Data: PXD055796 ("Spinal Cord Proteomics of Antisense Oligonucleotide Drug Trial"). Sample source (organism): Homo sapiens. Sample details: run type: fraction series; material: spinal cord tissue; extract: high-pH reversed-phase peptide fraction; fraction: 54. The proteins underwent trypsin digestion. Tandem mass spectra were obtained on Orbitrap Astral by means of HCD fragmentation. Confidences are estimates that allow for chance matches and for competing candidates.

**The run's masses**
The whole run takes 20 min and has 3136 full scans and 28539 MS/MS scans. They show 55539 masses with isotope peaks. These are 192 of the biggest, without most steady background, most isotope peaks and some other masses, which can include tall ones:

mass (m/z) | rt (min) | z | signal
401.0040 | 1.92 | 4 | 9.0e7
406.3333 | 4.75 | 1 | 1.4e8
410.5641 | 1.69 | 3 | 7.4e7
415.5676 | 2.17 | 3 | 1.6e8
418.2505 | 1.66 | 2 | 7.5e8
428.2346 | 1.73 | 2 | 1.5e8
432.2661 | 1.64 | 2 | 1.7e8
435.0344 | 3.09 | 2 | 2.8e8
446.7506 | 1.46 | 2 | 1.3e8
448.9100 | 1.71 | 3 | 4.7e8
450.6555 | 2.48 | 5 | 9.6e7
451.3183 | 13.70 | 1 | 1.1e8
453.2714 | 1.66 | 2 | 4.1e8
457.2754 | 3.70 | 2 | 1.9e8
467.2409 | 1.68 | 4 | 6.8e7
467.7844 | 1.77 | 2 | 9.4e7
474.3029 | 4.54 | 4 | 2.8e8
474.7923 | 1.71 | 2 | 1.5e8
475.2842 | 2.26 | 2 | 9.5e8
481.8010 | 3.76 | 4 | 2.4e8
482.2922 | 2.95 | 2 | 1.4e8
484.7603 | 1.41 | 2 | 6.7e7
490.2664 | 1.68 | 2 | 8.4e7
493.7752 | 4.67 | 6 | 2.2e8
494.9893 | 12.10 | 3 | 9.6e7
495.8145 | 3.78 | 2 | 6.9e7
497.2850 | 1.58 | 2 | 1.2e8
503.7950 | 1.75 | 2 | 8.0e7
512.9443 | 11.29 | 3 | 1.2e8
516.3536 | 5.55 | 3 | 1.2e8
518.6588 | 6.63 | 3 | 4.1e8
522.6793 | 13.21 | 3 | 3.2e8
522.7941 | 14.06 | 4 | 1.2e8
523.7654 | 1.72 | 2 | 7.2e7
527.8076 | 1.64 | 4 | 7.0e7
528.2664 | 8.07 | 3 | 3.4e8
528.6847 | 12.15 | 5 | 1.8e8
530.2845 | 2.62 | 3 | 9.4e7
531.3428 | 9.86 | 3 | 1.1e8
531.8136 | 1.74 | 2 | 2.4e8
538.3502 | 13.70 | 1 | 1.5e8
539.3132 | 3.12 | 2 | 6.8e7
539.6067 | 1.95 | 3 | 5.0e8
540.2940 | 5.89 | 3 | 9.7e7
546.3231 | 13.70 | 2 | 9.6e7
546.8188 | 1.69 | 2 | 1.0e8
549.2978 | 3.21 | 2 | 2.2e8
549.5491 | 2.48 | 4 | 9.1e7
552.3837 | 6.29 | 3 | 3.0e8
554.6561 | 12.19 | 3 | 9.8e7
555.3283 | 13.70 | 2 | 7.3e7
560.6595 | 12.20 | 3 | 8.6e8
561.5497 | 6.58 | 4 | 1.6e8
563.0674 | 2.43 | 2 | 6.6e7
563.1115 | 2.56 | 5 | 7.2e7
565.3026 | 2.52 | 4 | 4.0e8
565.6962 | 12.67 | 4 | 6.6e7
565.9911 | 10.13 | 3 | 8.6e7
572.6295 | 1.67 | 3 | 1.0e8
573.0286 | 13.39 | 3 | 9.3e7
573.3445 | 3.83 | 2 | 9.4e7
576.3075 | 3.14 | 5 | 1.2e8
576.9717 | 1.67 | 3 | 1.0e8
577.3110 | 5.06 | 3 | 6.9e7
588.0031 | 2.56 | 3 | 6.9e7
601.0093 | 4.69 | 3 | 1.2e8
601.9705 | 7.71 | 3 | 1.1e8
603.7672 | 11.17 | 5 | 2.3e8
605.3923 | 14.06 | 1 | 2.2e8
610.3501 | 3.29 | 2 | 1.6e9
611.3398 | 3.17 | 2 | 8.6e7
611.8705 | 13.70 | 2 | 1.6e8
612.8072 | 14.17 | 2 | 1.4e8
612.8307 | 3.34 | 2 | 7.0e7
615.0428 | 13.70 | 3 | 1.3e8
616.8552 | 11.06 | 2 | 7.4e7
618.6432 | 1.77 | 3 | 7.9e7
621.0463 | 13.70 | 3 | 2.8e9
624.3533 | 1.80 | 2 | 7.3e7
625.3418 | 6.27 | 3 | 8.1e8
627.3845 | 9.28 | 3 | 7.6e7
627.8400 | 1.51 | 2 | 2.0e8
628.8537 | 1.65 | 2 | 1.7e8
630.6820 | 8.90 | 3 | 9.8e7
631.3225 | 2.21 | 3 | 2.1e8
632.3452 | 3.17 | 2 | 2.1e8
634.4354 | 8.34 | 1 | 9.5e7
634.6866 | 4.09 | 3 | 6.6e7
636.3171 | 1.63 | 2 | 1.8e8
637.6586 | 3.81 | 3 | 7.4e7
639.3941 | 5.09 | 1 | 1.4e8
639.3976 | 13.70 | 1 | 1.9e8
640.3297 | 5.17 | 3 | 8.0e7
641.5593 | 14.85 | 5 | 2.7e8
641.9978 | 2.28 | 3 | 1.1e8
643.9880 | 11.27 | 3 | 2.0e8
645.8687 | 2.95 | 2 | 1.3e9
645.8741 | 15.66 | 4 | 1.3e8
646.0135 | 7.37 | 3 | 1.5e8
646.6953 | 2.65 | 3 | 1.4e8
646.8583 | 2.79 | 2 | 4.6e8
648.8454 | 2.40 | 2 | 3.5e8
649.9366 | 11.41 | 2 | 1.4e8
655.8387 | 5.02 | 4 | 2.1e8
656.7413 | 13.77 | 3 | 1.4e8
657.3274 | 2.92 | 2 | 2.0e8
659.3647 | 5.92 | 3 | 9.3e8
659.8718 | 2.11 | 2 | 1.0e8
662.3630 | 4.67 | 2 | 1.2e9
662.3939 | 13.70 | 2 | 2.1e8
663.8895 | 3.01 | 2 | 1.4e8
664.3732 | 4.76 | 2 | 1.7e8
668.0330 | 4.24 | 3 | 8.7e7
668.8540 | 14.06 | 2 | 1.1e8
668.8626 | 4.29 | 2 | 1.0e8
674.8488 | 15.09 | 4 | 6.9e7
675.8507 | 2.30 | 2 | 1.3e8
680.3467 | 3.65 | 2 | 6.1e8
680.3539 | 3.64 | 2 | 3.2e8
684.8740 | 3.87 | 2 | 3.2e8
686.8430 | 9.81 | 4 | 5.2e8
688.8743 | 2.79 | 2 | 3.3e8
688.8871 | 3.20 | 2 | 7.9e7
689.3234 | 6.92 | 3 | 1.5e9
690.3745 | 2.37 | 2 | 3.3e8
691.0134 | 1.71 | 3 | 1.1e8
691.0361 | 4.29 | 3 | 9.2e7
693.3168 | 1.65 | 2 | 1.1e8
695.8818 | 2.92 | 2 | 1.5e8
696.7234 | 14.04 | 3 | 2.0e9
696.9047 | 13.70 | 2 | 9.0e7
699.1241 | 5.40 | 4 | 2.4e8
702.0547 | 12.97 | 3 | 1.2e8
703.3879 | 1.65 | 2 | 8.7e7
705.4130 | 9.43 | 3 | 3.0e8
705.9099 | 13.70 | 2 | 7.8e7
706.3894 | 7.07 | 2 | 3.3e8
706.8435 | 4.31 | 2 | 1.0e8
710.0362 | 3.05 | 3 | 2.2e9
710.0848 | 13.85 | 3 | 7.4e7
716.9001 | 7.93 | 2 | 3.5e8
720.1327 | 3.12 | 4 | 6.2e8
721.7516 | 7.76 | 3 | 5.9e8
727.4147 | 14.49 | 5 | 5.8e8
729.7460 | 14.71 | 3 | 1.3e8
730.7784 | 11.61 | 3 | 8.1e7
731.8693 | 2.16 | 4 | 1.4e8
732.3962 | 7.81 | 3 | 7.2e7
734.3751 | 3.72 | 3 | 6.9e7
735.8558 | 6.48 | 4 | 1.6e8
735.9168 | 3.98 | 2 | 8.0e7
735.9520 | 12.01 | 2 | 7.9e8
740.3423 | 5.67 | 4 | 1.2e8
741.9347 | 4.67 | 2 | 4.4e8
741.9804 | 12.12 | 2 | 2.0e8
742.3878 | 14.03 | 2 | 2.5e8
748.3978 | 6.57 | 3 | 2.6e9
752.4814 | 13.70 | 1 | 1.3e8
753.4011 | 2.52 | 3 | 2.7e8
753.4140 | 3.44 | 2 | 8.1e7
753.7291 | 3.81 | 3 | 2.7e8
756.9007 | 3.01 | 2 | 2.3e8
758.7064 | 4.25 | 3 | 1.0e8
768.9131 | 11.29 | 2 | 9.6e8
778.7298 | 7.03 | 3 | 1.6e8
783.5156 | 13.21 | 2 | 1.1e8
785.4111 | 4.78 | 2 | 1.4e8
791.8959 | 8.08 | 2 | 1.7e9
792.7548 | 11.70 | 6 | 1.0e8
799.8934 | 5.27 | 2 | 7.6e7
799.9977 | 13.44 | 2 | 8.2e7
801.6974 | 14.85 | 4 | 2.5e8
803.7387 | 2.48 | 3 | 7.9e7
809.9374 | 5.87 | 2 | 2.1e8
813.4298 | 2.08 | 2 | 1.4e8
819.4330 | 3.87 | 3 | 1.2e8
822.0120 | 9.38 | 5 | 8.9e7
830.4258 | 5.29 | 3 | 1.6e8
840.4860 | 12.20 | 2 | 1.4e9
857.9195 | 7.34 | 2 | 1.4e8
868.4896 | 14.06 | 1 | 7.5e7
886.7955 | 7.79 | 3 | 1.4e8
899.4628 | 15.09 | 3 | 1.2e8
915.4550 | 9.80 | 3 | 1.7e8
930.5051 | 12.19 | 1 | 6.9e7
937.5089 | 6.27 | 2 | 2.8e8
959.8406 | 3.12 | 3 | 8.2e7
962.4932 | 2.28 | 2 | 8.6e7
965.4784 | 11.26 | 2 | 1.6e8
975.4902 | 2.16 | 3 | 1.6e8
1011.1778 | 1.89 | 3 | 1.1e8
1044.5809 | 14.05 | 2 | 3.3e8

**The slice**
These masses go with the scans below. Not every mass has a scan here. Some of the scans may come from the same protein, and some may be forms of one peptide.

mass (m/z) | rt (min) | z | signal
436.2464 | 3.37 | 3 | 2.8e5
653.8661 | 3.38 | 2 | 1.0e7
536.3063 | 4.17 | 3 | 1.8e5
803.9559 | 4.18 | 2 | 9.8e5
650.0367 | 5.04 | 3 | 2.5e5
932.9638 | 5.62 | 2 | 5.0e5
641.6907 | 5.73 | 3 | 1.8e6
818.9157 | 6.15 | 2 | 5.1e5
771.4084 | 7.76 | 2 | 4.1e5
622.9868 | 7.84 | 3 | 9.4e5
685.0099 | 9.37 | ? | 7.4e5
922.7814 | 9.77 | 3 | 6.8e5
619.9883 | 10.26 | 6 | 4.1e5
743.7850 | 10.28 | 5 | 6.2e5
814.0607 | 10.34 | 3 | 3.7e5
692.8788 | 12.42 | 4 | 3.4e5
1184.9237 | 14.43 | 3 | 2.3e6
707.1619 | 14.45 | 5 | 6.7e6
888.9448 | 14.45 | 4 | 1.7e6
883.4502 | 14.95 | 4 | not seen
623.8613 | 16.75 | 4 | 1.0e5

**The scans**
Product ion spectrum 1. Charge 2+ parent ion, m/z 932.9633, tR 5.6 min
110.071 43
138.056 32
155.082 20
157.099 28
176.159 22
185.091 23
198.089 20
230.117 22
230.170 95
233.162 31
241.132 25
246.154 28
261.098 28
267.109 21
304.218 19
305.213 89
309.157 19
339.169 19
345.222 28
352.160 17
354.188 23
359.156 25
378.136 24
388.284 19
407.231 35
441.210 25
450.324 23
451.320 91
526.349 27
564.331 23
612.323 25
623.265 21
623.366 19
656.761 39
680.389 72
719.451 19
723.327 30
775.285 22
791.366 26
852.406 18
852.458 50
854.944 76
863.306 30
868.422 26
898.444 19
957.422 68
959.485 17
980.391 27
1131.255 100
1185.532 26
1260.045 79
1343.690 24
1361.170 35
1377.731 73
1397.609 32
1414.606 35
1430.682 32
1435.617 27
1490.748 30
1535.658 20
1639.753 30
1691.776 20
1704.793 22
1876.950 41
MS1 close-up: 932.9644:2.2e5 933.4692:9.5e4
Annotated peaks:
y1 451.320
y3 680.389
b5 957.422
b7 1185.532
b9 1414.606
cleaved tag 305.213
Peptide candidates:
  (tmtpro)-FETC(cam)DLDNDK(tmtpro) - 30%

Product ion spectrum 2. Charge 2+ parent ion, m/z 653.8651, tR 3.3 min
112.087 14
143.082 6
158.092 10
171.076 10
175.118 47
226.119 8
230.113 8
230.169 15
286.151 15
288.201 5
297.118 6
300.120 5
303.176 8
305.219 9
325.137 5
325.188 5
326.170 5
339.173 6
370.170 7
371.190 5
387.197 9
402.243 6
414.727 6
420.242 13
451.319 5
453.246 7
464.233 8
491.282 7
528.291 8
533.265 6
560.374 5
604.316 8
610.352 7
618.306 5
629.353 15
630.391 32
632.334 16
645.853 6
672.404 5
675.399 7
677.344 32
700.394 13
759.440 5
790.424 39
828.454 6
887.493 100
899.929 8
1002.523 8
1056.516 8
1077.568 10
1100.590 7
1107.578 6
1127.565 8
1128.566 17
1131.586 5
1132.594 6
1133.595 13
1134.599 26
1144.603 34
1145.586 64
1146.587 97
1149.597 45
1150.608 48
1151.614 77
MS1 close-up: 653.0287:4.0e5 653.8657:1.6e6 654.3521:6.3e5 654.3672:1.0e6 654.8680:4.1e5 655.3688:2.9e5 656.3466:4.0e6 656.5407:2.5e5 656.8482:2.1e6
Annotated peaks:
y1 175.118
y2 303.176
y5 630.391
y6 759.440
y8 887.493
b1 420.242
b2 491.282
b4 677.344
b5 790.424
y1-NH3 158.092
y2-NH3 286.151
y3-NH3 387.197
AGEL internal 371.190
immonium R-NH3 112.087
Peptide candidates:
  (tmtpro)-DAGELITQR - 99%

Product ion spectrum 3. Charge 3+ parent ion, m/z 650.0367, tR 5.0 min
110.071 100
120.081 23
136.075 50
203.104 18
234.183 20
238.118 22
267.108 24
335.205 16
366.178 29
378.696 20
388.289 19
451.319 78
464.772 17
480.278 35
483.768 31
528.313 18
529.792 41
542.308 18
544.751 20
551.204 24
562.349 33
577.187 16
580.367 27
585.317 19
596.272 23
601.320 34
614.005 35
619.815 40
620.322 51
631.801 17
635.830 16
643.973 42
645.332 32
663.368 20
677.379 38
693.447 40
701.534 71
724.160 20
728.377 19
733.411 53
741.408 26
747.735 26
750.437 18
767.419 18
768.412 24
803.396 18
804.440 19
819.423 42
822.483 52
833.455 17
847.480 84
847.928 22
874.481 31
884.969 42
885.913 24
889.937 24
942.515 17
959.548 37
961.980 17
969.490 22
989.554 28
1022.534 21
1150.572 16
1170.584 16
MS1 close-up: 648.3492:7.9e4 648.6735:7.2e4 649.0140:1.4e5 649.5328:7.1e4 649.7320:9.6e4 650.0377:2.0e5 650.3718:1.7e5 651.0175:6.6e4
Annotated peaks:
y1 451.319
y2 580.367
y3 693.447
y4 822.483
y5 959.548
y5++ 480.278
b3 620.322
b4 733.411
y2-H2O 562.349
y5-NH3 942.515
VHE internal 366.178
immonium H 110.071
Peptide candidates:
  (tmtpro)-DAELRVHELEK(tmtpro) at M+1 - 90%

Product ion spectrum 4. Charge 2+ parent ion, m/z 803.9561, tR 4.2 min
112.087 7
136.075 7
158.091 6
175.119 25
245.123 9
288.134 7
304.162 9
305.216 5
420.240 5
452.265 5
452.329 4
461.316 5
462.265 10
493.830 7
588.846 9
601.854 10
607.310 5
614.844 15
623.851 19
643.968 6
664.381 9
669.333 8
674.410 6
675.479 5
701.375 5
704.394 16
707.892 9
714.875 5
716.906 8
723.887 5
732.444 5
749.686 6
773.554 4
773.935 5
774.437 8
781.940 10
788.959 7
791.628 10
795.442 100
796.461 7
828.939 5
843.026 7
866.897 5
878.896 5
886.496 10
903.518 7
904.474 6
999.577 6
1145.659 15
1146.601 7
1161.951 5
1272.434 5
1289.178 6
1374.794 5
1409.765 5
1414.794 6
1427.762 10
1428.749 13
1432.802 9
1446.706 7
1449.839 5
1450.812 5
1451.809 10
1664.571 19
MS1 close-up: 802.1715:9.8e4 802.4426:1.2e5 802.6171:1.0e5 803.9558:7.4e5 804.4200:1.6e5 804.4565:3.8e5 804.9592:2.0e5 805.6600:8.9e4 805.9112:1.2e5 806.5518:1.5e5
Annotated peaks:
y1 175.119
y4 462.265
y6 704.394
y8 904.474
y10 1146.601
b1 461.316
b5 903.518
b5++ 452.265
b7 1145.659
b8++ 623.851
b10 1432.802
b10++ 716.906
y1-NH3 158.091
y2-NH3 245.123
b5-NH3 886.496
b6-NH3 999.577
b8-H2O++ 614.844
b9-H2O++ 664.381
b10-H2O 1414.794
b10-H2O++ 707.892
precursor-NH3++ 795.442
immonium R-NH3 112.087
cleaved tag 305.216
Peptide candidates:
  (tmtpro)-RLEAELETVSR - 99%

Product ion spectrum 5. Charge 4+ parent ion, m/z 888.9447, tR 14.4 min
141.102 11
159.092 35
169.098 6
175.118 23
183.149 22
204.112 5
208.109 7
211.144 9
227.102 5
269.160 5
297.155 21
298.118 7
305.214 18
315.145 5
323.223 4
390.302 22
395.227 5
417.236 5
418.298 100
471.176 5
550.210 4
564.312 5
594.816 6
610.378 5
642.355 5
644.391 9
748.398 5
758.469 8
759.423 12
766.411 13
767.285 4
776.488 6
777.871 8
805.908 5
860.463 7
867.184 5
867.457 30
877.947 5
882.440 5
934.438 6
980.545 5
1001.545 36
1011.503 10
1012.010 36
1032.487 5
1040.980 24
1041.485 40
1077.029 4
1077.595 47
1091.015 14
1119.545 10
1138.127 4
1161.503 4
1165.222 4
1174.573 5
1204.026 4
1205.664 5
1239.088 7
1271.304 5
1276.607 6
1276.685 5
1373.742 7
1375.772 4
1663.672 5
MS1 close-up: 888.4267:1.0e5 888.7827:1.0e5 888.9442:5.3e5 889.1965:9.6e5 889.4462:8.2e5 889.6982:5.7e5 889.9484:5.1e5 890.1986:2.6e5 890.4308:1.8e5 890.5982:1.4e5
Annotated peaks:
y1 175.118
y4 564.312
y6 766.411
y7 867.457
y8 980.545
y9 1077.595
y10 1205.664
y11 1276.685
y12 1373.742
y18++ 1011.503
y20++ 1119.545
y22++ 1276.607
b1 418.298
b3 644.391
b4 759.423
b6 1001.545
y6-H2O 748.398
y10-NH3++ 594.816
y21-H2O++ 1174.573
a1 390.302
PA-CO internal 141.102
PA internal 169.098
PI-CO internal 183.149
PI internal 211.144
PE internal 227.102
PAQ internal 297.155
WQ internal 315.145
ITTT internal 417.236
PE(na)SVD internal 550.210
immonium W 159.092
cleaved tag 305.214
Peptide candidates:
  (tmtpro)-IPEDEIWQSEPESVDVPAQPITTTFLER plus a sodium ion in place of a proton (+21.982 Da), site not determined - 90%

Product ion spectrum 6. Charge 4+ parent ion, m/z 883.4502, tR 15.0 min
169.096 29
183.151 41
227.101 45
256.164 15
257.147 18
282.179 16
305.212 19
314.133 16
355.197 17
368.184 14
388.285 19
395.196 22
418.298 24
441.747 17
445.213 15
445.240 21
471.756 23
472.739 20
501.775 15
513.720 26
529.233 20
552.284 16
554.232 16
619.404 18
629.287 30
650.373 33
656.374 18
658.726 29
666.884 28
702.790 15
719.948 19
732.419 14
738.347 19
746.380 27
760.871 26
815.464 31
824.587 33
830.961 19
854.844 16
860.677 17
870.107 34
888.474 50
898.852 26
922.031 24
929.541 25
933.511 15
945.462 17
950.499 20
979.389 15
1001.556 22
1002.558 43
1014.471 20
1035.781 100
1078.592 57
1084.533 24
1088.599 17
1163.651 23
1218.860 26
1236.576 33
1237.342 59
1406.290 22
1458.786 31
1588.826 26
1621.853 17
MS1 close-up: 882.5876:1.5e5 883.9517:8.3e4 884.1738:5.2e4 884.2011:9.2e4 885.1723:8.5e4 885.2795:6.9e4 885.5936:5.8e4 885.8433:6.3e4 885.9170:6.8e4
Annotated peaks:
b1 418.298
b5 888.474
b6 1001.556
cleaved tag 305.212
Peptide candidates:
  (tmtpro)-IPEDEIWQSEPESVDVPAQPITTTFLER - 60%

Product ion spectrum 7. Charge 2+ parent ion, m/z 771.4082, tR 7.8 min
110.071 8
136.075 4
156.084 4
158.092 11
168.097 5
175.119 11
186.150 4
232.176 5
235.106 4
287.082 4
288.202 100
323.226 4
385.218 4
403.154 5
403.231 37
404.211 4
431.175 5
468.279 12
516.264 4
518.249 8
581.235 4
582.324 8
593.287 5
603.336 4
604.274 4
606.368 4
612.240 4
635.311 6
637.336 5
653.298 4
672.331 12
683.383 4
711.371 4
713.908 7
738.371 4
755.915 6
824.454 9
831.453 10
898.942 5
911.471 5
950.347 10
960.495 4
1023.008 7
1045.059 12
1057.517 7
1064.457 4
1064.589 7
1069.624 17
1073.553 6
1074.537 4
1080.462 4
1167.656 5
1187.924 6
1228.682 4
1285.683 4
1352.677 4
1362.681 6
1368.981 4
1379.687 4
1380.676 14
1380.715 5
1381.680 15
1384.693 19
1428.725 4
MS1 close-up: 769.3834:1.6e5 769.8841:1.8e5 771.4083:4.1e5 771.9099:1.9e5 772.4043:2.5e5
Annotated peaks:
y1 175.119
y2 288.202
y3 403.231
y4 518.249
y7 831.453
y8 960.495
y9 1074.537
b1 468.279
b2 582.324
b3 711.371
b4 824.454
b5 911.471
y1-NH3 158.092
y3-H2O 385.218
y9-NH3 1057.517
SLDD internal 431.175
immonium Y 136.075
Peptide candidates:
  (tmtpro)-YNELSLDDIR - 99%

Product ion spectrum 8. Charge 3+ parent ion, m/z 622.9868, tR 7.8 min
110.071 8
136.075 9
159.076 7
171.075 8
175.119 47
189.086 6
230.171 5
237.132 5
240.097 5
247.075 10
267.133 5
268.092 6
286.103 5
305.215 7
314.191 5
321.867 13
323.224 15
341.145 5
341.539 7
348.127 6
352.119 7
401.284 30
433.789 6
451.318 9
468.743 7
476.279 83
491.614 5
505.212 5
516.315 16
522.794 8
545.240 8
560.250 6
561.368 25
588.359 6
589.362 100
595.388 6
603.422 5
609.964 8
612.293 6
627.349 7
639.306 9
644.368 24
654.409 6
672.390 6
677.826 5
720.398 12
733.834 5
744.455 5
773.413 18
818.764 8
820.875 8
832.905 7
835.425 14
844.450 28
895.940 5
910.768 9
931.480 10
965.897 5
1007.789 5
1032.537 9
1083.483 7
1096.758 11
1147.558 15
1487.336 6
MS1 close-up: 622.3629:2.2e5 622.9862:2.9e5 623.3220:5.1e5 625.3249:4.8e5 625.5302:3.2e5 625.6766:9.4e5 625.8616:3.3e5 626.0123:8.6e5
Annotated peaks:
y1 175.119
y3 401.284
y4 516.315
y5 644.368
y6 773.413
y7 844.450
y8 931.480
y9 1032.537
y10 1147.558
b2 476.279
b3 589.362
b4 720.398
b5 835.425
y5-NH3 627.349
a3 561.368
SA internal 159.076
TS-H2O internal 171.075
TS internal 189.086
MD internal 247.075
cleaved tag 305.215
Peptide candidates:
  (tmtpro)-GNLMDTSAEQDLIR - 99%

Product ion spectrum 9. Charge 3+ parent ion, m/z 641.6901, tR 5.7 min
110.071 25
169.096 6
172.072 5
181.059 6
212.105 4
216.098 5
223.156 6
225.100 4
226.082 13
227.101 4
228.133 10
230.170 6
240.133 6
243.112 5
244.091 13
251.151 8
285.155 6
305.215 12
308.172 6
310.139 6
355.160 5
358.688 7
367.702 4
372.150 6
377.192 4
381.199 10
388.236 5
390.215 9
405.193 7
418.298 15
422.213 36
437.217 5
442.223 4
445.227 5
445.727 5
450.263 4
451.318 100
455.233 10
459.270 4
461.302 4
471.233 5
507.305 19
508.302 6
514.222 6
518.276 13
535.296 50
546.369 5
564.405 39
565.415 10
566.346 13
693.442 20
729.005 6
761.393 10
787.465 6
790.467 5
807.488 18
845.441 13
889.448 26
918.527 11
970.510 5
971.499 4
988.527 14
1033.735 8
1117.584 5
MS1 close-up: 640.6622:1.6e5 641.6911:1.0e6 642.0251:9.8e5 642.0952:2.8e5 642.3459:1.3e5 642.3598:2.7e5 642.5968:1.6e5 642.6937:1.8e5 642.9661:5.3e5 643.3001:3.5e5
Annotated peaks:
y1 451.318
y2 564.405
y3 693.442
y4 807.488
b2 172.072
b3 285.155
b4 422.213
b5 535.296
b7 761.393
b7++ 381.199
b8 889.448
b8++ 445.227
b9 988.527
y4-NH3 790.467
y5-NH3 918.527
y5-H2O++ 459.270
b4-NH3 405.193
b5-NH3 518.276
b9-H2O 970.510
b9-NH3 971.499
a5 507.305
NE-CO internal 216.098
LH-CO internal 223.156
NE-H2O internal 226.082
PE internal 227.101
QV internal 228.133
NE internal 244.091
LH internal 251.151
GLH internal 308.172
PEQ internal 355.160
QNE internal 372.150
immonium H 110.071
cleaved tag 305.215
b8++ M+1 445.727
Peptide candidates:
  NGLHLPEQVQNEIK(tmtpro) - 99%

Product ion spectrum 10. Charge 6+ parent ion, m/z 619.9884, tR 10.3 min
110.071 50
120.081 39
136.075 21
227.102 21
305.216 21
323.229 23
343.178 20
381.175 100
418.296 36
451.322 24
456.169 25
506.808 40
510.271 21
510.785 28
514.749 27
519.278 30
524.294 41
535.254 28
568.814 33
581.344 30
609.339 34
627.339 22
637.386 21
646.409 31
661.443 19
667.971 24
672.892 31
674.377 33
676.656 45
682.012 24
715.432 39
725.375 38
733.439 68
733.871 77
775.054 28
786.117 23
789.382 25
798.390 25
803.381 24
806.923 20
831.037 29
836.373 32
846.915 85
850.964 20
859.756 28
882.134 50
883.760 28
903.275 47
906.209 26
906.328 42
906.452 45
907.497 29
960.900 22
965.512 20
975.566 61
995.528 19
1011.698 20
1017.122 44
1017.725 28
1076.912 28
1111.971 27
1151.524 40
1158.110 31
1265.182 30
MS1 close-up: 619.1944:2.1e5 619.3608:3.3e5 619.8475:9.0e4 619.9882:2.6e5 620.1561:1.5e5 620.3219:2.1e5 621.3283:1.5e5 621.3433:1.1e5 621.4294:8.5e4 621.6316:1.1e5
Annotated peaks:
y1 451.322
y6++ 519.278
y7++ 568.814
y10++ 733.871
y11++ 798.390
y12++ 846.915
b1 418.296
b3 646.409
b4 733.439
b6 975.566
y6-H2O++ 510.271
y11-H2O++ 789.382
b4-H2O 715.432
EPPG internal 381.175
PEND internal 456.169
cleaved tag 305.216
Peptide candidates:
  (tmtpro)-LLDSLEPPGEPGPSTNIPENDTVDGREEK(tmtpro) at M+1 - 90%

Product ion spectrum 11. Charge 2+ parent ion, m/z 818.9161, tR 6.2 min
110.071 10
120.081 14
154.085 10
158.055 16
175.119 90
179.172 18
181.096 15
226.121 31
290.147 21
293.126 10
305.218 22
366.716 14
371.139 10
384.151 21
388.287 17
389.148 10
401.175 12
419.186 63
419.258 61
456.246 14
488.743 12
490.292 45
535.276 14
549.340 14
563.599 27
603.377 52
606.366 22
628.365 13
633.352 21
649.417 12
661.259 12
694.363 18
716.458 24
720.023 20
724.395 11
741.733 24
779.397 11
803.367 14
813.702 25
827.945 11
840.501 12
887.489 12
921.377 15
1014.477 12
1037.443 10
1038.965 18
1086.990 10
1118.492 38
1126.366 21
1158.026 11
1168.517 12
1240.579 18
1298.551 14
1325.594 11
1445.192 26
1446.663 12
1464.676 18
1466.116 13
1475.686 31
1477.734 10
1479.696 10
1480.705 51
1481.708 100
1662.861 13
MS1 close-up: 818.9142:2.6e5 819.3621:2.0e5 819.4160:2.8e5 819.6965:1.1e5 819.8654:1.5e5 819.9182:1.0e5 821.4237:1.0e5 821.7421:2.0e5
Annotated peaks:
y1 175.119
y2 290.147
y3 419.186
y7 921.377
b1 419.258
b2 490.292
b3 603.377
b4 716.458
y3-H2O 401.175
C(cam)LD internal 389.148
Peptide candidates:
  (tmtpro)-NAIINC(cam)LDEDR - 99%

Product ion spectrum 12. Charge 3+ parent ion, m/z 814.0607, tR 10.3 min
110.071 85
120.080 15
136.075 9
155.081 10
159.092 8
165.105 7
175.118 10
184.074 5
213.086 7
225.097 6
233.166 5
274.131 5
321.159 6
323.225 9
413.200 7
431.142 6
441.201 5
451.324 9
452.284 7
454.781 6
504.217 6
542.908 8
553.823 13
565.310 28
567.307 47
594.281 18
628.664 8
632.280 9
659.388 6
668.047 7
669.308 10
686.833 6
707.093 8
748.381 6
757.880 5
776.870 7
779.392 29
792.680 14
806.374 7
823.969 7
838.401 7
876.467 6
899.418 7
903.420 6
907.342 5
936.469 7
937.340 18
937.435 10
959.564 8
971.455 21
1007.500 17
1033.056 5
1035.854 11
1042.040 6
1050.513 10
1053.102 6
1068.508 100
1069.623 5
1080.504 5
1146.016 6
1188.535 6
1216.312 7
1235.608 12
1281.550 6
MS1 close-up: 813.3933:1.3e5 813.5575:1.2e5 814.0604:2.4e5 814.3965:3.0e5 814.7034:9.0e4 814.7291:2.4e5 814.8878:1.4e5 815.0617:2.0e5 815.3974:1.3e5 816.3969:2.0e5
Annotated peaks:
y1 175.118
y4 565.310
y8 971.455
y9 1068.508
y16++ 937.435
b1 452.284
b2 567.307
b4 779.392
b6 1007.500
b8 1235.608
b9++ 686.833
y2-NH3 321.159
y10-NH3 1188.535
y10-H2O++ 594.281
PG internal 155.081
DP internal 213.086
PDLDLD internal 669.308
immonium H 110.071
immonium F 120.080
immonium Y 136.075
Peptide candidates:
  (tmtpro)-FDPDLDLDHPGFSDQVYR - 99%

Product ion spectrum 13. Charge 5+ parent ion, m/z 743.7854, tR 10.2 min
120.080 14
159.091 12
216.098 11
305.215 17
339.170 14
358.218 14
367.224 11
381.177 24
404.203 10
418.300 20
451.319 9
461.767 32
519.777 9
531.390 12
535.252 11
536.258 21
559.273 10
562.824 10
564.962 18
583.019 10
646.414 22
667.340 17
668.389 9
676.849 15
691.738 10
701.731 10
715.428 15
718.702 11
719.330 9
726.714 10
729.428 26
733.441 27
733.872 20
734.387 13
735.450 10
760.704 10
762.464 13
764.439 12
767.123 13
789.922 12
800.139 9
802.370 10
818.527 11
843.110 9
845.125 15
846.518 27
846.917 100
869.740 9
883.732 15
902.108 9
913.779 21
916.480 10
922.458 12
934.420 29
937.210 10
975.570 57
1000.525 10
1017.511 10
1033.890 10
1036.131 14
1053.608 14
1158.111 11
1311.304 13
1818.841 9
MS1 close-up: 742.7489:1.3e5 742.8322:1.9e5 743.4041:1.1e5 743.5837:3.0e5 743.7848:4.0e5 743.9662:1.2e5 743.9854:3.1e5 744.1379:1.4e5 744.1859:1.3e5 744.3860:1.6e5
Annotated peaks:
y1 451.319
y5++ 461.767
y9++ 676.849
y10++ 733.872
y12++ 846.917
y23+++ 913.779
b1 418.300
b2 531.390
b3 646.414
b4 733.441
b5 846.518
b6 975.570
b4-H2O 715.428
a5 818.527
EPPG internal 381.177
PPGEPG internal 535.252
cleaved tag 305.215
PPGEPG internal M+1 536.258
Peptide candidates:
  (tmtpro)-LLDSLEPPGEPGPSTNIPENDTVDGREEK(tmtpro) at M+1 - 90%

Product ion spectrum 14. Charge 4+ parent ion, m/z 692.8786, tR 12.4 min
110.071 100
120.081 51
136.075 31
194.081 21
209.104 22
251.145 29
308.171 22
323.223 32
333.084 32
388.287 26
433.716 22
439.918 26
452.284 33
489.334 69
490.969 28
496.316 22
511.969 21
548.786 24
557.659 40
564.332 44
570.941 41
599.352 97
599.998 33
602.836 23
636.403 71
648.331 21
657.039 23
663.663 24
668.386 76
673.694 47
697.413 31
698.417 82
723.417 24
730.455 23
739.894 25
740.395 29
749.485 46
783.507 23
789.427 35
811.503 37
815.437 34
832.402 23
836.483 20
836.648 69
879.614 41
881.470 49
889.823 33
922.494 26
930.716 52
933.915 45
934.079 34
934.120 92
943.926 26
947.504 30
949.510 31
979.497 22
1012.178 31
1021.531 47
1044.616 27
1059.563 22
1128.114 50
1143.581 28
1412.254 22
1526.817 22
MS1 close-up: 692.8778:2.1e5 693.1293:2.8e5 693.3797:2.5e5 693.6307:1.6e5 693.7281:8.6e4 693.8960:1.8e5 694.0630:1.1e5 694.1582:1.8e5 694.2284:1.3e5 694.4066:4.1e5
Annotated peaks:
y6 1044.616
y13+++ 599.998
y14++ 979.497
b1 452.284
b2 599.352
b3 698.417
b4 811.503
b7 1143.581
b11++ 789.427
y14-CH4SO++ 947.504
a4 783.507
C(cam)GD internal 333.084
immonium H 110.071
immonium F 120.081
Peptide candidates:
  (tmtpro)-FFVLC(cam)GDLIHAM(ox)PGK(tmtpro)PWR - 90%

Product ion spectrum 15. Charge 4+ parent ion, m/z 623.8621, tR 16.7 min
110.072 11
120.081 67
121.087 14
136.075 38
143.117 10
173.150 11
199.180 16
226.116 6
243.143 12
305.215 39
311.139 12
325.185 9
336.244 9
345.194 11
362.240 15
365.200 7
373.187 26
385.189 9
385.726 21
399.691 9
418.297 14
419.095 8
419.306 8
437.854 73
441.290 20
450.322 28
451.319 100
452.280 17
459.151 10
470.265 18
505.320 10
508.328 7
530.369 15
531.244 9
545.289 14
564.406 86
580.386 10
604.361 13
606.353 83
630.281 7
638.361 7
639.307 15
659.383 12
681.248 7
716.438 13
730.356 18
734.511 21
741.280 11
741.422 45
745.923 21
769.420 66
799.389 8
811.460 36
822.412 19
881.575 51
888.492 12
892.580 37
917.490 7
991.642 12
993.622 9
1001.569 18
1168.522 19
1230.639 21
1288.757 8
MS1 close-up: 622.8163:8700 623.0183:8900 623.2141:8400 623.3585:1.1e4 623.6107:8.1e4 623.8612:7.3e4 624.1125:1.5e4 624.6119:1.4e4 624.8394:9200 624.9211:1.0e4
Annotated peaks:
y1 451.319
y2 564.406
y4 734.511
y5 881.575
y5++ 441.290
y6++ 505.320
b1 362.240
b3 606.353
b4 769.420
y9-NH3++ 638.361
a4 741.422
PQ internal 226.116
FY internal 311.139
PQF internal 373.187
immonium F 120.081
immonium Y 136.075
cleaved tag 305.215
Peptide candidates:
  (tmtpro)-GPFYFILGADPQFGLIK(tmtpro) at M+1 - 99%

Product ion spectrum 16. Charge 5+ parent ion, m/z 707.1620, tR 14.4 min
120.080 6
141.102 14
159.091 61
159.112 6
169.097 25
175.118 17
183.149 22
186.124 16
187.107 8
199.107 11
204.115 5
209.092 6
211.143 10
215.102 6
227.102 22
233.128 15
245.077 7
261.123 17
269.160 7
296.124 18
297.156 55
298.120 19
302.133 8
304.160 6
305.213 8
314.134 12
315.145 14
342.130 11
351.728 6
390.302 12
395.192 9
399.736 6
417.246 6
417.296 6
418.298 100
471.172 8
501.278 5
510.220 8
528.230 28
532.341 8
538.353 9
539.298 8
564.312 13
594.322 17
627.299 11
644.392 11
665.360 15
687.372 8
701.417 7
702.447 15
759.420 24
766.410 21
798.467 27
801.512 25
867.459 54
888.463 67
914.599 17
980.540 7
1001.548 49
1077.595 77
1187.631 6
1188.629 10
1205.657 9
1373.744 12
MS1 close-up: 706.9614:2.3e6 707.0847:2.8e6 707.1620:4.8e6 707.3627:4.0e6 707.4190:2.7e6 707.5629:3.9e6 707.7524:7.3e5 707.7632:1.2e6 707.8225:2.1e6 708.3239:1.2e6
Annotated peaks:
y1 175.118
y2 304.160
y3 417.246
y4 564.312
y5 665.360
y6 766.410
y7 867.459
y8 980.540
y9 1077.595
y9++ 539.298
y10 1205.657
y12 1373.744
y12++ 687.372
b1 418.298
b3 644.392
b4 759.420
b5 888.463
b6 1001.548
b7 1187.631
y10-NH3 1188.629
y10-H2O++ 594.322
a1 390.302
PA-CO internal 141.102
SV-CO internal 159.112
PA internal 169.097
PI-CO internal 183.149
SV internal 187.107
PE-CO internal 199.107
PE-H2O internal 209.092
PI internal 211.143
VD internal 215.102
PE internal 227.102
ED internal 245.077
SEP-H2O internal 296.124
PAQ internal 297.156
SVD internal 302.133
SEP internal 314.134
WQ internal 315.145
PED internal 342.130
PEDE internal 471.172
PESVD internal 528.230
PESVDV internal 627.299
immonium F 120.080
immonium W 159.091
cleaved tag 305.213
Peptide candidates:
  (tmtpro)-IPEDEIWQSEPESVDVPAQPITTTFLER at M+1 - 99%

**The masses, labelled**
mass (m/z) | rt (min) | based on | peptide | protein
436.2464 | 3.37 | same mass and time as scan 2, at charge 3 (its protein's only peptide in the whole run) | (tmtpro)-DAGELITQR | PHB1 (rests on one peptide)
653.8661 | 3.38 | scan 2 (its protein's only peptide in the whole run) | (tmtpro)-DAGELITQR | PHB1 (rests on one peptide)
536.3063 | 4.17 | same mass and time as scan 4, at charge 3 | (tmtpro)-RLEAELETVSR | CLIP2
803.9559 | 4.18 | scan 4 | (tmtpro)-RLEAELETVSR | CLIP2
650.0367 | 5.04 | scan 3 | (tmtpro)-DAELRVHELEK(tmtpro) at M+1 | CLIP2
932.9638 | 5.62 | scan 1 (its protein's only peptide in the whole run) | (tmtpro)-FETC(cam)DLDNDK(tmtpro) (only a guess) | SPARC, if the peptide is right (rests on one peptide)
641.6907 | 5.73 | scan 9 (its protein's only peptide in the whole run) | NGLHLPEQVQNEIK(tmtpro) | NLN (rests on one peptide)
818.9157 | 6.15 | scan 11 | (tmtpro)-NAIINC(cam)LDEDR | MICALL1
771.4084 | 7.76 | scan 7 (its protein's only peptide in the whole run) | (tmtpro)-YNELSLDDIR | NBEAL1 (rests on one peptide)
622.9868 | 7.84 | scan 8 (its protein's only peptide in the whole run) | (tmtpro)-GNLMDTSAEQDLIR | BBS2 (rests on one peptide)
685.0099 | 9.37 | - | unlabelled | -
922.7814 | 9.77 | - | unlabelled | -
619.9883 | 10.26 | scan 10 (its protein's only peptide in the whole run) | (tmtpro)-LLDSLEPPGEPGPSTNIPENDTVDGREEK(tmtpro) at M+1 | TFG (rests on one peptide)
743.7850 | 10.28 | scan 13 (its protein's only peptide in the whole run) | (tmtpro)-LLDSLEPPGEPGPSTNIPENDTVDGREEK(tmtpro) at M+1 | TFG (rests on one peptide)
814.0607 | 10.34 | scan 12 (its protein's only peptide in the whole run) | (tmtpro)-FDPDLDLDHPGFSDQVYR | TH (rests on one peptide)
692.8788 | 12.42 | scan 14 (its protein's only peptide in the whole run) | (tmtpro)-FFVLC(cam)GDLIHAM(ox)PGK(tmtpro)PWR | CPPED1 (rests on one peptide)
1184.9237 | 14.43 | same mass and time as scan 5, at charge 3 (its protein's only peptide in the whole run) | (tmtpro)-IPEDEIWQSEPESVDVPAQPITTTFLER and a sodium ion in place of a proton (+21.982 Da), position not fixed by the fragments | MAOB (rests on one peptide)
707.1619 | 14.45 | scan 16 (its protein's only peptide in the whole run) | (tmtpro)-IPEDEIWQSEPESVDVPAQPITTTFLER at M+1 | MAOB (rests on one peptide)
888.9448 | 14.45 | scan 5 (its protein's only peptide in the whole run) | (tmtpro)-IPEDEIWQSEPESVDVPAQPITTTFLER and a sodium ion in place of a proton (+21.982 Da), position not fixed by the fragments | MAOB (rests on one peptide)
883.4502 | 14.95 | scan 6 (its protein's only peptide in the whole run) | (tmtpro)-IPEDEIWQSEPESVDVPAQPITTTFLER (uncertain) | MAOB, if the peptide is right (rests on one peptide)
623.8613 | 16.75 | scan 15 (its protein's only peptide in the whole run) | (tmtpro)-GPFYFILGADPQFGLIK(tmtpro) at M+1 | CPPED1 (rests on one peptide)

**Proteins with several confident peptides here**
- Scans 3 and 4: 2 peptides of CAP-Gly domain-containing linker protein 2 (CLIP2, Q9UDT6). These scans cover residues 727-737 and 876-886 of its 1046 residues.
- Scans 14 and 15: 2 peptides of Serine/threonine-protein phosphatase CPPED1 (CPPED1, Q9BRF8). These scans cover residues 31-47 and 84-101 of its 314 residues.